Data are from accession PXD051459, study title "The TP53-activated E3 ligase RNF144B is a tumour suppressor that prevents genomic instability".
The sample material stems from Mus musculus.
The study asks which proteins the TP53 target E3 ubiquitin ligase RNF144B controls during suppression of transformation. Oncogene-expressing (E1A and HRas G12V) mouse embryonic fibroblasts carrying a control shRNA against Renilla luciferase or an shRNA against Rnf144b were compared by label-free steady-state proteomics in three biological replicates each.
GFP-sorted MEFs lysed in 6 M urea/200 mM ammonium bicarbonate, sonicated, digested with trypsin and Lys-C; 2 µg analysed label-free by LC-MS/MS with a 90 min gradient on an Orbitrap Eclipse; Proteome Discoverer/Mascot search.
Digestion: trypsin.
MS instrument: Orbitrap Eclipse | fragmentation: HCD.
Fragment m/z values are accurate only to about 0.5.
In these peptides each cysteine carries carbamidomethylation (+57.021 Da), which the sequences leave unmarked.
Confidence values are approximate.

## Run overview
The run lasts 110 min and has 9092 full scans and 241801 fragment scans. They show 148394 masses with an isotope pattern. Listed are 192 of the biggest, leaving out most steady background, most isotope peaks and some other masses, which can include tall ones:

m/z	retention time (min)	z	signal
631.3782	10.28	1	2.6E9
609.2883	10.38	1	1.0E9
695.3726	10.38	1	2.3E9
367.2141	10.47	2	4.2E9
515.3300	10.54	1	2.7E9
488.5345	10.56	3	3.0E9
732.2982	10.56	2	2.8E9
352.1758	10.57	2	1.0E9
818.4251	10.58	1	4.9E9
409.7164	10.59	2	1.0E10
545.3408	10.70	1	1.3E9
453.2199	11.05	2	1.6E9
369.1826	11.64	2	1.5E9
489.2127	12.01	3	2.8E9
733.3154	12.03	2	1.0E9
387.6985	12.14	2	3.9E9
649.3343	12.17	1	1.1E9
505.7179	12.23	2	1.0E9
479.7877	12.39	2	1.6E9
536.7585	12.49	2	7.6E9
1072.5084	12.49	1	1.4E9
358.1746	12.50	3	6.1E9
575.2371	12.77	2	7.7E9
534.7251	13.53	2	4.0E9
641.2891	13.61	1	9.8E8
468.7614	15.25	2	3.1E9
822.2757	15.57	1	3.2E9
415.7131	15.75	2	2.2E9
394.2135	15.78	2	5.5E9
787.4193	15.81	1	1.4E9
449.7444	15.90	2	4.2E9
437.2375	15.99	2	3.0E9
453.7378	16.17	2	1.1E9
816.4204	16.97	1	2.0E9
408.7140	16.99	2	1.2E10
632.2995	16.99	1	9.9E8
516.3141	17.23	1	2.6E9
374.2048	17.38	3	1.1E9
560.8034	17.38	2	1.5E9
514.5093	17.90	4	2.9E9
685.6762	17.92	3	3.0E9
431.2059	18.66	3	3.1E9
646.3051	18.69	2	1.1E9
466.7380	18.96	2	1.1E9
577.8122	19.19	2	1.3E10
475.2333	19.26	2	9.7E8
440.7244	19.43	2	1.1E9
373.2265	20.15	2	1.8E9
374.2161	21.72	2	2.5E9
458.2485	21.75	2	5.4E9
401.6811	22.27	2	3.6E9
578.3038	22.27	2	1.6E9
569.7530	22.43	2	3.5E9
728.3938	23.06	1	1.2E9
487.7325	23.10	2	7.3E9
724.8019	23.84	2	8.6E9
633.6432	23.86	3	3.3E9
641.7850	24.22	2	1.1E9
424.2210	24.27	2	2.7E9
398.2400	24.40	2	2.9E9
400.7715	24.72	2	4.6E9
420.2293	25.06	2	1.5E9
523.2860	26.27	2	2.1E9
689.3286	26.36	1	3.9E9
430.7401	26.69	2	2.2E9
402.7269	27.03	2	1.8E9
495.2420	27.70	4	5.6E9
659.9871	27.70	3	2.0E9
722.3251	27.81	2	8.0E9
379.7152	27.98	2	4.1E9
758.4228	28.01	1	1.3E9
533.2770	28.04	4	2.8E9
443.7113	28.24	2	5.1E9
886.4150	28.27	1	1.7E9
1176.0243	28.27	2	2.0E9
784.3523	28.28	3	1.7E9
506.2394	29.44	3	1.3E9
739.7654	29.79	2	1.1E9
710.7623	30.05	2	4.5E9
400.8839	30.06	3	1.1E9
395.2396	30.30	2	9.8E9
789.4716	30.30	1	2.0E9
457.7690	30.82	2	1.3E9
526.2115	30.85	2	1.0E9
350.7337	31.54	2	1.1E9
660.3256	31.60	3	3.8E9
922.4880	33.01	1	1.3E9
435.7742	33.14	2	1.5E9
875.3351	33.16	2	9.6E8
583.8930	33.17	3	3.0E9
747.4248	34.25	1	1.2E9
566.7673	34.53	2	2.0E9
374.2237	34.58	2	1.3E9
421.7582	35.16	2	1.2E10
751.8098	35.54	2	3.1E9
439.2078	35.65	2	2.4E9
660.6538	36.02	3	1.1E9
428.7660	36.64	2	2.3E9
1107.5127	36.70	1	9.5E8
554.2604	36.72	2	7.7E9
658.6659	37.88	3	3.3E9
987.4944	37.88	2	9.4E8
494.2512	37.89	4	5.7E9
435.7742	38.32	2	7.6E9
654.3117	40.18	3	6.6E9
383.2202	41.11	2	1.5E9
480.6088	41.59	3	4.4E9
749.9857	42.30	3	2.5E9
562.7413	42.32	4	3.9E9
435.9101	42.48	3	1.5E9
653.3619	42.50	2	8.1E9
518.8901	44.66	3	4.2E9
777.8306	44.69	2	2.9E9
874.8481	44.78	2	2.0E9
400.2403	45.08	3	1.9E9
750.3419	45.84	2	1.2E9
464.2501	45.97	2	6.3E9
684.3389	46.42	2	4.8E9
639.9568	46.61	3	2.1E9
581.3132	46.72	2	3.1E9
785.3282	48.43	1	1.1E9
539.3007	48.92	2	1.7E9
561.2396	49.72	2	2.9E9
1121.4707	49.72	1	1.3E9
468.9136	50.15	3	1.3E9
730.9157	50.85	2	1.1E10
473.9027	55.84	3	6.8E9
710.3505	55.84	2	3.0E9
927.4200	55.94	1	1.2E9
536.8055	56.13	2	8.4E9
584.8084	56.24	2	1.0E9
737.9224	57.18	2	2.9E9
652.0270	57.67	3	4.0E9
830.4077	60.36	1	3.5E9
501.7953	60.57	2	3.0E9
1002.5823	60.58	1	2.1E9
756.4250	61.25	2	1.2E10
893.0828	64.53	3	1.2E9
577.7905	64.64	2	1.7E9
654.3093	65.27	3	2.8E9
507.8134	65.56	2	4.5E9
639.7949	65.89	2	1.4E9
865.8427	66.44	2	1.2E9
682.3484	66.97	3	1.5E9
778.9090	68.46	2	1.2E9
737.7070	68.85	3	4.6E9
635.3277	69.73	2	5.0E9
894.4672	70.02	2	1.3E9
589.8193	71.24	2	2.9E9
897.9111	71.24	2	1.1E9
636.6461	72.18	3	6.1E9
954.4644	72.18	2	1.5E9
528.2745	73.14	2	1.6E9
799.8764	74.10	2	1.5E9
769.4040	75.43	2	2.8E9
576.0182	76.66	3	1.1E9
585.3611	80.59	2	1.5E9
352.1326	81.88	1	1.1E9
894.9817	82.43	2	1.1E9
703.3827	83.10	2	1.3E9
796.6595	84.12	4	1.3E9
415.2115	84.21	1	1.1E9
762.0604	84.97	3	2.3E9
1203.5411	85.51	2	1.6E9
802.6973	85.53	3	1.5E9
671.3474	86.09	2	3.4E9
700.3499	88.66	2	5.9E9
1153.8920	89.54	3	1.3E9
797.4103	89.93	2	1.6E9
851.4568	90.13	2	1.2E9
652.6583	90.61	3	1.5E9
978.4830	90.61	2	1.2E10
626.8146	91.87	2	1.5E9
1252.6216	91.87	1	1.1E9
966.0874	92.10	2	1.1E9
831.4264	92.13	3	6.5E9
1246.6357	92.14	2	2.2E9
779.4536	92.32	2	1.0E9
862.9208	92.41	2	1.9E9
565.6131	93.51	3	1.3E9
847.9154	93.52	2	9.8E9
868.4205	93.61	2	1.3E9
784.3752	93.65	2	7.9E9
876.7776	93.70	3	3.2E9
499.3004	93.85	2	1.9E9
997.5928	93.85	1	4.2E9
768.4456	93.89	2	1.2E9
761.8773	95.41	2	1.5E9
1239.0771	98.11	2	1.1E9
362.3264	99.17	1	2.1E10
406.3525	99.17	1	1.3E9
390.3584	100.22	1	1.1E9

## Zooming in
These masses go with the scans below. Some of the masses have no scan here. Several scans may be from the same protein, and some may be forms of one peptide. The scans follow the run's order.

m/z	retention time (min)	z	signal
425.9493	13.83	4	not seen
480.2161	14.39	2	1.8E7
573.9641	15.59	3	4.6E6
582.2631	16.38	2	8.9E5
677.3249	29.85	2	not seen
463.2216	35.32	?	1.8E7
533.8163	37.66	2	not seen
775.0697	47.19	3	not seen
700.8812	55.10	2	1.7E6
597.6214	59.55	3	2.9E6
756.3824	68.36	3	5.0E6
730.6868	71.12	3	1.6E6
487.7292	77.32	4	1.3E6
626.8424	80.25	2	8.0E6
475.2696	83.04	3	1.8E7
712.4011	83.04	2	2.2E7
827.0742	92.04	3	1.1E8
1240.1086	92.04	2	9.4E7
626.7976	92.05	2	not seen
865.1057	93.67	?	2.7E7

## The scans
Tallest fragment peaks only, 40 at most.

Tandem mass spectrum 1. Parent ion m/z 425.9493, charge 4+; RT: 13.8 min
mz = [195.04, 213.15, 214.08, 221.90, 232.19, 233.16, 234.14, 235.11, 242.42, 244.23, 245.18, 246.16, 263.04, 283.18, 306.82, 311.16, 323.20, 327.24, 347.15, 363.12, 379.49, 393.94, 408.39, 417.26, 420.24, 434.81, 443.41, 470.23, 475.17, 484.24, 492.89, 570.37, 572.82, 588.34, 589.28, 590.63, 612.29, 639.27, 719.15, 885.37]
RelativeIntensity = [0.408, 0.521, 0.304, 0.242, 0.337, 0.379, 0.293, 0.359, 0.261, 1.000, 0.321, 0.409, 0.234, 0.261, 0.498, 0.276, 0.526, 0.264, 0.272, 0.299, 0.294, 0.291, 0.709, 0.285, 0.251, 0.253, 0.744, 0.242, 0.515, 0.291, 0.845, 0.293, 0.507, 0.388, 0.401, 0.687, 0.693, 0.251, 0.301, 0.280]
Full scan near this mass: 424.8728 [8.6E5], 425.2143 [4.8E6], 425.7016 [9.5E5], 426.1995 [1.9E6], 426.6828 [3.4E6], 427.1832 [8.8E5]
Peptide matches: {"GHQFSCVCLHGDRK": "very high"}
From: ATP-dependent RNA helicase DDX1 (Ddx1, Q91VR5)
Peak labels: 475.17 y4, 612.29 y5, 306.82 y5 2+, 363.12 y6 2+, 885.37 y7, 443.41 y7 2+, 492.89 y8 2+, 572.82 y9 2+, 195.04 b2, 323.20 b3, 470.23 b4

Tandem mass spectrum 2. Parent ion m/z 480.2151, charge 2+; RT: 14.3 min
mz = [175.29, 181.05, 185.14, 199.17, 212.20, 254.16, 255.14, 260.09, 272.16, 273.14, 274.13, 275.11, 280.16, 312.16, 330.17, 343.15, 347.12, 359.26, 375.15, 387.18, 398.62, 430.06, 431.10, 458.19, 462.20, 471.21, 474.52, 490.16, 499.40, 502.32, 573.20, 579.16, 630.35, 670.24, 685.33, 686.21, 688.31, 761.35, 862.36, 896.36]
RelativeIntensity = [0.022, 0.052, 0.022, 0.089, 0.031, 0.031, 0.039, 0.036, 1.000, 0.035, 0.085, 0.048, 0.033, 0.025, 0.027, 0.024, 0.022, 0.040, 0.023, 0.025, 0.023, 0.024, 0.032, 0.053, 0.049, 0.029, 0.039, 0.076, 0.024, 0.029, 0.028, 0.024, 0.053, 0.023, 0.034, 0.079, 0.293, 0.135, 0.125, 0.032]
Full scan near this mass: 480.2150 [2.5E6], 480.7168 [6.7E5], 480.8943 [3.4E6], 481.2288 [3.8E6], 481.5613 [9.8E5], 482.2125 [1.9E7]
Peptide matches: {"PTMQDDPR": "very high"}
From: E3 ubiquitin-protein ligase NEDD4 (Nedd4, P46935)
Peak labels: 175.29 y1, 272.16 y2, 387.18 y3, 502.32 y4, 630.35 y5, 761.35 y6, 862.36 y7, 199.17 b2, 330.17 b3, 458.19 b4, 573.20 b5, 688.31 b6, 254.16 y2-H2O, 255.14 y2-NH3, 181.05 b2-H2O, 312.16 b3-H2O, 670.24 b6-H2O, 471.21 prec-H2O 2+

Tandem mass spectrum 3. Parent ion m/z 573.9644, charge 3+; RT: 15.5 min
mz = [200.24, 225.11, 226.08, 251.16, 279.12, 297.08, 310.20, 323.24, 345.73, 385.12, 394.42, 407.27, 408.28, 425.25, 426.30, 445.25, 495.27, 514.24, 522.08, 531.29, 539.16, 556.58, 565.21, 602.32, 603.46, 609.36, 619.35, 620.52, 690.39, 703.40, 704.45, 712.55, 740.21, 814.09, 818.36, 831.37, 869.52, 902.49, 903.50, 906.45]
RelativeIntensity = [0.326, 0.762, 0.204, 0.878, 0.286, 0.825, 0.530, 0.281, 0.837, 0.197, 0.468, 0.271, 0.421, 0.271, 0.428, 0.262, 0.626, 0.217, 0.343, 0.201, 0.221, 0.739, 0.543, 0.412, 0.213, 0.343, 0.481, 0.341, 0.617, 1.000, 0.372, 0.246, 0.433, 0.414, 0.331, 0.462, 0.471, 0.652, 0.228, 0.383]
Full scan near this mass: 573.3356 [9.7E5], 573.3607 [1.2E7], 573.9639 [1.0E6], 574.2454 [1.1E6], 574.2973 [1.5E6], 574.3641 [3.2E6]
Peptide matches: {"PAQPPQAQAQTAQQQK": "very high"}
From: Fos-related antigen 1 (Fosl1, P48755)
Peak labels: 531.29 y4, 602.32 y5, 703.40 y6, 831.37 y7, 902.49 y8, 712.55 y13 2+, 297.08 b3, 619.35 b6, 690.39 b7, 818.36 b8, 445.25 b9 2+, 514.24 y4-NH3, 279.12 b3-H2O, 603.46 y5 M+1, 704.45 y6 M+1, 903.50 y8 M+1

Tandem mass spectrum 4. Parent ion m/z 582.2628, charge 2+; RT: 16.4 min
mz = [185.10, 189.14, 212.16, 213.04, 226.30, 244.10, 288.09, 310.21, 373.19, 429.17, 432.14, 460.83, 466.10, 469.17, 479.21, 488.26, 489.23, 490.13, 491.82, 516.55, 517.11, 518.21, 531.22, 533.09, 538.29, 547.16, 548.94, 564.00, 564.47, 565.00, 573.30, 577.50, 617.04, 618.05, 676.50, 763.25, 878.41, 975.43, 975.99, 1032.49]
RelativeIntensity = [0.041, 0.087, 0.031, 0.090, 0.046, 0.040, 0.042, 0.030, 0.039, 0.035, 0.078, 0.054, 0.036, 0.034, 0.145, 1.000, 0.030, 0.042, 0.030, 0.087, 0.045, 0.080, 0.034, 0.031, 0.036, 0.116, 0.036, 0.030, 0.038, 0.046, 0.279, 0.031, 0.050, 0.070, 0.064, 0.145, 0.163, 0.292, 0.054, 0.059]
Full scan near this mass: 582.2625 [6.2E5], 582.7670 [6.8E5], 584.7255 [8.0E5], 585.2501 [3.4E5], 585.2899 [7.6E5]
Peptide matches: {"STPDSEN(+0.98)GSIR": "high"}
From: tRNA (32-2'-O)-methyltransferase regulator THADA (Thada, A8C756)
Peak labels: 288.09 y2, 432.14 y4, 547.16 y5, 763.25 y7, 878.41 y8, 975.43 y9, 189.14 b2, 617.04 b6, 479.21 y9-H2O 2+, 488.26 b5 or y9 2+, 573.30 prec-H2O 2+

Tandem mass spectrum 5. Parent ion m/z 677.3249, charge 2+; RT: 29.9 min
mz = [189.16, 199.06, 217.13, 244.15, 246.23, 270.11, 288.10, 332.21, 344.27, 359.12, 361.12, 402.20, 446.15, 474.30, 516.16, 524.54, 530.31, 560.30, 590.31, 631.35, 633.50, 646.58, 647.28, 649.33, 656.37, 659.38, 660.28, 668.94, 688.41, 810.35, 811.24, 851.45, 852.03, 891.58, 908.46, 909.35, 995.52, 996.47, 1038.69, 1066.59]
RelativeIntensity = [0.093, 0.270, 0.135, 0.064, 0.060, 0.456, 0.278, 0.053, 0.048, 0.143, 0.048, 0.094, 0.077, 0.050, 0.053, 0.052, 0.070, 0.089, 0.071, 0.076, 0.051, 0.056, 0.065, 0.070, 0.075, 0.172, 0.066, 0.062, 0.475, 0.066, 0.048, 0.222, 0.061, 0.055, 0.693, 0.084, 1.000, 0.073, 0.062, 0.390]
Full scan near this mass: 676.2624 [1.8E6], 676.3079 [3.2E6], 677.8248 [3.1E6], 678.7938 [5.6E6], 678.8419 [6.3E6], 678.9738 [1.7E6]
Peptide matches: {"DTAASGYGTQNIR": "very high"}
From: Nitric oxide synthase-interacting protein (Nosip, Q9D6T0)
Peak labels: 402.20 y3, 530.31 y4, 631.35 y5, 688.41 y6, 851.45 y7, 908.46 y8, 995.52 y9, 1066.59 y10, 217.13 b2, 288.10 b3, 359.12 b4, 446.15 b5, 560.30 y11-H2O 2+, 199.06 b2-H2O, 189.16 a2, 270.11 b3-H2O or y2-H2O, 909.35 y8 M+1, 996.47 y9 M+1

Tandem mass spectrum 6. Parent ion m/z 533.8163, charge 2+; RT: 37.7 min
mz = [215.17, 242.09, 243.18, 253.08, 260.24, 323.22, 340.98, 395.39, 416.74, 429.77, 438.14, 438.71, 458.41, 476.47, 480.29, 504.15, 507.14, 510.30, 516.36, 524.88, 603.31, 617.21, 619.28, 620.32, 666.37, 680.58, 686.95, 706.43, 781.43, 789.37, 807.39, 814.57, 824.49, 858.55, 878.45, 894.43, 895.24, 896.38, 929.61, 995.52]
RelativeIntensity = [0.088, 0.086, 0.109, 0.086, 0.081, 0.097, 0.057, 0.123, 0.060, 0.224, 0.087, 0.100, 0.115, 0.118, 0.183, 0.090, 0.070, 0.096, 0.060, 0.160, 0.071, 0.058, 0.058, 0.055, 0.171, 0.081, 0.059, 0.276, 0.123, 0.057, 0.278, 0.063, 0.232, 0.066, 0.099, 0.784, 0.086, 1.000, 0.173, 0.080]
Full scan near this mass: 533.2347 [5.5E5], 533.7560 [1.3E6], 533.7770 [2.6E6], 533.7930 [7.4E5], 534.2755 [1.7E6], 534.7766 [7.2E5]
Peptide matches: {"HDVLLQTLK": "very high"}
From: Transport and Golgi organization protein 6 homolog (Tango6, Q8C3S2)
Peak labels: 260.24 y2, 814.57 y7, 929.61 y8, 253.08 b2, 706.43 b6, 807.39 b7, 242.09 y2-H2O, 243.18 y2-NH3, 789.37 b7-H2O, 524.88 prec-H2O 2+

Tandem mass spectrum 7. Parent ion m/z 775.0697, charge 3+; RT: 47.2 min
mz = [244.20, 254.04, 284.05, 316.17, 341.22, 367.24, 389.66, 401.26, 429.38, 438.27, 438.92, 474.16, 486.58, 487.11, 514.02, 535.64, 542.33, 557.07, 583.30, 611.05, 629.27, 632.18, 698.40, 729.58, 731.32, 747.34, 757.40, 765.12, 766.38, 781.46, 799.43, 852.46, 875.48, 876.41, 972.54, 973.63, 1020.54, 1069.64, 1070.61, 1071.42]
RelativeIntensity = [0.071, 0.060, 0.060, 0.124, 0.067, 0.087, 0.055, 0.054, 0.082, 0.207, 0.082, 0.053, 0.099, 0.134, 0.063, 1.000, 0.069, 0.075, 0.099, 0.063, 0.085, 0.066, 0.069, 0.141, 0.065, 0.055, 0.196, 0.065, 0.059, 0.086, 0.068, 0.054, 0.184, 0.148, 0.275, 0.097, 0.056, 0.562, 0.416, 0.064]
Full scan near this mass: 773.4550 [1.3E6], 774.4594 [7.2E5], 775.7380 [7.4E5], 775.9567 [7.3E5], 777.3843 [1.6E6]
Peptide matches: {"GPVAGTGASTPEGTAPPPPTAPAPPK": "high"}
From: Nonsense-mediated mRNA decay factor SMG9 (Smg9, Q9DB90)
Peak labels: 244.20 y2, 341.22 y3, 389.66 y8 2+, 875.48 y9, 438.27 y9 2+, 972.54 y10, 487.11 y10 2+, 1069.64 y11, 535.64 y11 2+, 254.04 b3, 698.40 b9, 799.43 b10, 781.46 b10-H2O, 583.30 a8 or b14-H2O 2+, 973.63 y10 M+1, 1070.61 y11 M+1

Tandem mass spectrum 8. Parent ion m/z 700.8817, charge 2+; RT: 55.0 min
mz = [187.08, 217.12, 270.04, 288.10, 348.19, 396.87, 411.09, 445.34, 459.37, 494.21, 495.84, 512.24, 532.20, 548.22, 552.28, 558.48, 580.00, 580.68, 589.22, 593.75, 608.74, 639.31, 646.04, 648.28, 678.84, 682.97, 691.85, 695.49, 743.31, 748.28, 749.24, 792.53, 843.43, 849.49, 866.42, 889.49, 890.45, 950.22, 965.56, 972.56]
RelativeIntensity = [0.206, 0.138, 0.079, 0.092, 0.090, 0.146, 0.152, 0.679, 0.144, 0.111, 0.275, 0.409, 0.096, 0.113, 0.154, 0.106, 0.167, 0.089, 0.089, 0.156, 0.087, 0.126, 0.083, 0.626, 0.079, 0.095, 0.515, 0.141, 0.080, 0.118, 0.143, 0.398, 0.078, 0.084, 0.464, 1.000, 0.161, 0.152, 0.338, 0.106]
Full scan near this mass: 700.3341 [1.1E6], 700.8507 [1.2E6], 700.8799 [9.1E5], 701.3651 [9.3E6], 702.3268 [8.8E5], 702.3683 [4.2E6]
Peptide matches: {"(-17.03)-QIADTPPHVAAGLK": "very high"}
From: Splicing factor 45 (Rbm17, Q8JZX4)
Peak labels: 459.37 y5, 558.48 y6, 695.49 y7, 348.19 y7 2+, 792.53 y8, 396.87 y8 2+, 889.49 y9, 445.34 y9 2+, 495.84 y10 2+, 411.09 b4, 512.24 b5, 843.43 b8, 972.56 y10-H2O, 580.00 y12-H2O 2+, 494.21 b5-H2O, 691.85 prec-H2O 2+, 890.45 y9 M+1

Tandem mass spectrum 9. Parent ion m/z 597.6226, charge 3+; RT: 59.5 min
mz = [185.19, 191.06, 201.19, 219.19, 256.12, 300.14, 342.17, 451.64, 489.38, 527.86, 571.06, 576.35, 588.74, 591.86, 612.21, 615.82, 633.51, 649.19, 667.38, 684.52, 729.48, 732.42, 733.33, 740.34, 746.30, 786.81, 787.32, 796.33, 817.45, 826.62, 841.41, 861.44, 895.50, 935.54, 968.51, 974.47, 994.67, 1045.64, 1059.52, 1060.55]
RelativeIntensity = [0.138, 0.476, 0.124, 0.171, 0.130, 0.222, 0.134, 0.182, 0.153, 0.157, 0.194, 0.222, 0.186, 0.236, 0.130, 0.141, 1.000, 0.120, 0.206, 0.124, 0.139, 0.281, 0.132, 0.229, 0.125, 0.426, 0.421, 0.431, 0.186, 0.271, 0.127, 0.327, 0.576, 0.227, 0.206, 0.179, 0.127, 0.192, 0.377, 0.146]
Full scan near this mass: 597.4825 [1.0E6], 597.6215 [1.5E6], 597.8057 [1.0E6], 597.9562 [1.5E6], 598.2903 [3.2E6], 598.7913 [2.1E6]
Peptide matches: {"SMDFQHAIEVGSTNVR": "very high"}
From: Pyridoxal phosphate homeostasis protein (Plpbp, Q9Z2Y8)
Peak labels: 489.38 y4, 576.35 y5, 633.51 y6, 732.42 y7, 861.44 y8, 974.47 y9, 1045.64 y10, 729.48 y13 2+, 786.81 y14 2+, 219.19 b2, 746.30 b6, 817.45 b7, 1059.52 b9, 201.19 b2-H2O, 571.06 b10-H2O 2+, 191.06 a2, 733.33 y7 M+1, 1060.55 b9 M+1

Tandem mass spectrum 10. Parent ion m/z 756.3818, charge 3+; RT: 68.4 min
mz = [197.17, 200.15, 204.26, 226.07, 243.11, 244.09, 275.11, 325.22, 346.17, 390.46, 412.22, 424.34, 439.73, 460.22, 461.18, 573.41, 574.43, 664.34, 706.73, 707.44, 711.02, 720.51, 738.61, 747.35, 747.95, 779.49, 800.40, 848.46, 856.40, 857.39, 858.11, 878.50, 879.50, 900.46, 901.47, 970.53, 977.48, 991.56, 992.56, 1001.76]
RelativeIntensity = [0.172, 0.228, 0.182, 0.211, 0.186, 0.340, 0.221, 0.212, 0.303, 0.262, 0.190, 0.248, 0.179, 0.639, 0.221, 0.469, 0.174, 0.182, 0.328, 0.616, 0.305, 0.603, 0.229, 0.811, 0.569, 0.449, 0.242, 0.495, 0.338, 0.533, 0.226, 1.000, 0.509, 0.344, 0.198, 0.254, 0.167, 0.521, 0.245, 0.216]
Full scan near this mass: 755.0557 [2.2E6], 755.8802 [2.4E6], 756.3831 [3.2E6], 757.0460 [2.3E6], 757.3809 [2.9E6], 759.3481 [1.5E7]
Peptide matches: {"FSASGELGNGNIKLSQTSNVDK with an M+1 precursor": "low"}
From: Proliferating cell nuclear antigen (Pcna, P17918), if the peptide is right
Peak labels: 878.50 y8, 439.73 y8 2+, 991.56 y9, 197.17 b4 2+, 738.61 b15 2+, 664.34 a7, 879.50 y8 M+1, 992.56 y9 M+1

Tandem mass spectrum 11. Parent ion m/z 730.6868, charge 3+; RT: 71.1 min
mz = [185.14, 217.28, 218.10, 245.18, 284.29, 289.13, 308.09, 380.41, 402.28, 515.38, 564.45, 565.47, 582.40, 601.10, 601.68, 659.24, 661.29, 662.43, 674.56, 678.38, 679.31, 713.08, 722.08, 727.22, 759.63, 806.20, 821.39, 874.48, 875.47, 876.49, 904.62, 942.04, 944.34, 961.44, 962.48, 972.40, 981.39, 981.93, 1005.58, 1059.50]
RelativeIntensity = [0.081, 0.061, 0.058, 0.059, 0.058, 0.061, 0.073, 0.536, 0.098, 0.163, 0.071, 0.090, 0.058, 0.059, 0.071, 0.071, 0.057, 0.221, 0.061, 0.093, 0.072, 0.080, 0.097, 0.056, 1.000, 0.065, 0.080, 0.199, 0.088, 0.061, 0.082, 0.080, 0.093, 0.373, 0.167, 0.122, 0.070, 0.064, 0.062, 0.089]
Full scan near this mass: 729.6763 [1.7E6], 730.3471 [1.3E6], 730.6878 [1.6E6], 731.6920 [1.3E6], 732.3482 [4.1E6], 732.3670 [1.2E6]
Peptide matches: {"SGYSPEHDVSGISDPFLQVR": "high"}
From: AP-1 complex subunit gamma-1 (Ap1g1, P22892)
Peak labels: 402.28 y3, 515.38 y4, 662.43 y5, 759.63 y6, 380.41 y6 2+, 874.48 y7, 961.44 y8, 942.04 y17 2+, 308.09 b3, 972.40 b9, 1059.50 b10, 875.47 y7 M+1, 962.48 y8 M+1

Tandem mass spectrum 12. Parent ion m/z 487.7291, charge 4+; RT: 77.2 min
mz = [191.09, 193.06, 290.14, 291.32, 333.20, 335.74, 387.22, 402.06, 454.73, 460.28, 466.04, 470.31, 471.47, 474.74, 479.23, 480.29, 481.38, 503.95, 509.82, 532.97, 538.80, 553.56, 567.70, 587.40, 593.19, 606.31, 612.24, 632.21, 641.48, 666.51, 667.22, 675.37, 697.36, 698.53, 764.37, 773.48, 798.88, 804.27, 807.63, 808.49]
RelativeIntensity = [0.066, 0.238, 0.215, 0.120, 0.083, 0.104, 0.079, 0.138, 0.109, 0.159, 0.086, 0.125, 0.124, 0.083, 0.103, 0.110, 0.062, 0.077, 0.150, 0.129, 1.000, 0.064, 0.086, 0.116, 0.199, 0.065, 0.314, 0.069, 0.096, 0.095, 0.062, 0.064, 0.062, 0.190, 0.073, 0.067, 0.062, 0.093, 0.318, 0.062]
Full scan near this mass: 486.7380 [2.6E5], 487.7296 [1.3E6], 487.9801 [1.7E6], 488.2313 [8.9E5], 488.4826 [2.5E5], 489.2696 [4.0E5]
Peptide matches: {"NGYSMNHQ(+0.98)VIHWFWK": "low", "NGYSMN(+0.98)HQVIHWFWK": "very low", "N(+0.98)GYSMNHQVIHWFWK": "very low"}
The peaks do not settle the modification site.
From: E3 ubiquitin-protein ligase NEDD4 (Nedd4, P46935)
Peak labels (first sequence): 333.20 y2, 480.29 y3, 666.51 y4, 641.48 y9 2+, 698.53 y10 2+, 466.04 y10 3+, 509.82 y11 3+, 807.63 y12 2+, 538.80 y12 3+, 593.19 y13 3+, 612.24 y14 3+, 667.22 b6, 804.27 b7

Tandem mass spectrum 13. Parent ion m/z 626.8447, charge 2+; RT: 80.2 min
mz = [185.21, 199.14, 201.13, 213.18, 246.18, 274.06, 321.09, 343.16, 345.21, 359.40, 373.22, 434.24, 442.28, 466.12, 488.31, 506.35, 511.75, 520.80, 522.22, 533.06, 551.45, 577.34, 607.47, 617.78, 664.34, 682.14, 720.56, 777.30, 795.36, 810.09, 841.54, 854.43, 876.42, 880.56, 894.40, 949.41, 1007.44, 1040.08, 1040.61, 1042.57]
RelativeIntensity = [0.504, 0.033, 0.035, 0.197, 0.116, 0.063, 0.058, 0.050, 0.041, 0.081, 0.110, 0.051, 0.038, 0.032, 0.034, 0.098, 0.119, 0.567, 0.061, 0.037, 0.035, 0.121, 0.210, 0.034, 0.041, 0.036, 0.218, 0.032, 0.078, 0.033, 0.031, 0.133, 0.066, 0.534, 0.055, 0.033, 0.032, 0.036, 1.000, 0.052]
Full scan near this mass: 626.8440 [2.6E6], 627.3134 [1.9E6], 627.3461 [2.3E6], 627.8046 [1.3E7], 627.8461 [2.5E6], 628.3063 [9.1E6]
Peptide matches: {"VLCCLTFLVK": "very high"}
From: Importin-4 (Ipo4, Q8VI75)
Peak labels: 246.18 y2, 359.40 y3, 506.35 y4, 607.47 y5, 720.56 y6, 880.56 y7, 1040.61 y8, 520.80 y8 2+, 577.34 y9 2+, 213.18 b2, 373.22 b3, 894.40 b7, 1007.44 b8, 488.31 y4-H2O, 511.75 y8-H2O 2+, 876.42 b7-H2O, 185.21 a2, 345.21 a3

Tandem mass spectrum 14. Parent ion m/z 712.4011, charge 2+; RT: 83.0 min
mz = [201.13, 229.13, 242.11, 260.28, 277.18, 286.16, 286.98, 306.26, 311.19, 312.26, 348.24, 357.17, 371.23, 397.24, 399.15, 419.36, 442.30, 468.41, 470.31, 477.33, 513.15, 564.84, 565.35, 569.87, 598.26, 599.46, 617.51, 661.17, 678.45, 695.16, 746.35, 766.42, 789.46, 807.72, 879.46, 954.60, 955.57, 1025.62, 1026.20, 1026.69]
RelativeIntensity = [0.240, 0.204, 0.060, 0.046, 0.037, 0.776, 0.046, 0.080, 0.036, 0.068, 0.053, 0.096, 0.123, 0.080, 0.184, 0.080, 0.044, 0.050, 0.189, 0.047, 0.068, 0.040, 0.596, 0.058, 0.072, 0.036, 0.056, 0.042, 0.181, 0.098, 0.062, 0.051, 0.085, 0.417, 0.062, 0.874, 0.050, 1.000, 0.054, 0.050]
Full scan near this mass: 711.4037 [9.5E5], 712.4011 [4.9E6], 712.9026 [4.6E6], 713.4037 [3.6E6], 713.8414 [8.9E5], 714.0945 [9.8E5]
Peptide matches: {"DLGLAFEIPAHIK": "very high"}
From: ATP-dependent RNA helicase DDX1 (Ddx1, Q91VR5)
Peak labels: 260.28 y2, 397.24 y3, 468.41 y4, 565.35 y5, 678.45 y6, 807.72 y7, 954.60 y8, 1025.62 y9, 569.87 y10 2+, 229.13 b2, 286.16 b3, 399.15 b4, 470.31 b5, 746.35 b7, 242.11 y2-H2O, 789.46 y7-H2O, 201.13 a2, 371.23 a4, 442.30 a5, 955.57 y8 M+1

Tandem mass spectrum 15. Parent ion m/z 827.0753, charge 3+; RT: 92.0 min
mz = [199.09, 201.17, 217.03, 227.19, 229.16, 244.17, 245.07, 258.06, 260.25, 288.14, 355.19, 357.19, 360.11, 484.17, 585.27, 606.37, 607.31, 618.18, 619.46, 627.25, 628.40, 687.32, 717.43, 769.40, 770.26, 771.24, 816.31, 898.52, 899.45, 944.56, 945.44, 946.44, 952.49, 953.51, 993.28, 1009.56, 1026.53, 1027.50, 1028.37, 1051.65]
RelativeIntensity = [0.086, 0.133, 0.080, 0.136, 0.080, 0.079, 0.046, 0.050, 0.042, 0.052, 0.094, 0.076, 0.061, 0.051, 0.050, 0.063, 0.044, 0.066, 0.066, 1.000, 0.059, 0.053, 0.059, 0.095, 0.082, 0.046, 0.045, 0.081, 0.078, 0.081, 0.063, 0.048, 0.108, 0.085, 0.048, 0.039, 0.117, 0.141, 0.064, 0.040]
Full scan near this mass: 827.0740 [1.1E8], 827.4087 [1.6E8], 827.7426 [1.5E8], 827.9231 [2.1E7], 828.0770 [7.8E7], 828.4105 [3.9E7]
Peptide matches: {"LMDLDVEQLGIPEQEYSCVIK": "very high"}
From: Proliferating cell nuclear antigen (Pcna, P17918)
Peak labels: 260.25 y2, 606.37 y5, 769.40 y6, 898.52 y7, 1026.53 y8, 627.25 y10 2+, 360.11 b3, 687.32 b6, 816.31 b7, 944.56 b8, 1009.56 y8-NH3, 1051.65 y18-H2O 2+, 227.19 b2-H2O, 217.03 a2

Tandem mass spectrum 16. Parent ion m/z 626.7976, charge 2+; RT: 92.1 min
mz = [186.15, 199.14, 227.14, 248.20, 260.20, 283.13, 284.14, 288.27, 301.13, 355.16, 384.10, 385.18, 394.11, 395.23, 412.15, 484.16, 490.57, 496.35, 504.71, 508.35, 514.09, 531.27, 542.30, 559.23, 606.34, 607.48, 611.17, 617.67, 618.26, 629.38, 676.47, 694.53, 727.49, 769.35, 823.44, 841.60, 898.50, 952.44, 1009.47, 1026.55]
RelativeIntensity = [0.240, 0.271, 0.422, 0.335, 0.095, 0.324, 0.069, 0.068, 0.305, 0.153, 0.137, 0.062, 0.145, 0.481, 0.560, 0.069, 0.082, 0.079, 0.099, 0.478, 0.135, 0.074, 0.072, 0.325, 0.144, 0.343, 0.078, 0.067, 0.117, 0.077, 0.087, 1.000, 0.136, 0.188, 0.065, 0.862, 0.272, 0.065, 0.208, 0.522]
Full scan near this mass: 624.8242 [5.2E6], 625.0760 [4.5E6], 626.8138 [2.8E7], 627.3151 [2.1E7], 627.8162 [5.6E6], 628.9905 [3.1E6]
Compared with scan 15, the neutral mass is about 1226.62 Da lighter. Shared peaks include scan 15's y2, y5, y6, y7 and y8.
Peptide matches: {"PEQEYSCVIK": "very high"}
From: Proliferating cell nuclear antigen (Pcna, P17918)
Peak labels: 260.20 y2, 606.34 y5, 769.35 y6, 898.50 y7, 1026.55 y8, 514.09 y8 2+, 227.14 b2, 355.16 b3, 484.16 b4, 1009.47 y8-NH3, 629.38 b5-H2O, 199.14 a2, 617.67 prec-H2O 2+

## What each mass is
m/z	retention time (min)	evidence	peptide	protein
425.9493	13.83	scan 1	GHQFSCVCLHGDRK	Ddx1
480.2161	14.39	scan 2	PTMQDDPR	Nedd4
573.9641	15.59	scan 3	PAQPPQAQAQTAQQQK	Fosl1
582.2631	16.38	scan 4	STPDSEN(+0.98)GSIR	Thada
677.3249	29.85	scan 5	DTAASGYGTQNIR	Nosip
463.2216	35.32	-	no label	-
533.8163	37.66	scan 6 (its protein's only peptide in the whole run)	HDVLLQTLK	Tango6 (rests on one peptide)
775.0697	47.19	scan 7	GPVAGTGASTPEGTAPPPPTAPAPPK	Smg9
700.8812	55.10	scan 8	(-17.03)-QIADTPPHVAAGLK	Rbm17
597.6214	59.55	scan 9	SMDFQHAIEVGSTNVR	Plpbp
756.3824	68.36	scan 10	FSASGELGNGNIKLSQTSNVDK with an M+1 precursor (only a guess)	Pcna, if the peptide is right
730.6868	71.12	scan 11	SGYSPEHDVSGISDPFLQVR	Ap1g1
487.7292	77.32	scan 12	NGYSMNHQ(+0.98)VIHWFWK (site uncertain)	Nedd4
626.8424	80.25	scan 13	VLCCLTFLVK	Ipo4
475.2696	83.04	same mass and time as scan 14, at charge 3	DLGLAFEIPAHIK	Ddx1
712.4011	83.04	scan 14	DLGLAFEIPAHIK	Ddx1
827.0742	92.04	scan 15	LMDLDVEQLGIPEQEYSCVIK	Pcna
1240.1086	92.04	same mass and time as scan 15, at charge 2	LMDLDVEQLGIPEQEYSCVIK	Pcna
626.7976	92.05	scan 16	PEQEYSCVIK	Pcna
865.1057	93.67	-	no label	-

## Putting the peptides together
- Scans 1 and 14: 2 peptides of ATP-dependent RNA helicase DDX1 (Ddx1, Q91VR5). These scans cover residues 211-223 and 537-550 of its 740 residues.
- Scans 2 and 12: 2 peptides of E3 ubiquitin-protein ligase NEDD4 (Nedd4, P46935). These scans cover residues 436-443 and 783-797 of its 887 residues.
- Scans 15 and 16: 2 peptides of Proliferating cell nuclear antigen (Pcna, P17918). These scans cover residues 118-138 of its 261 residues. Scan 10 may belong here too.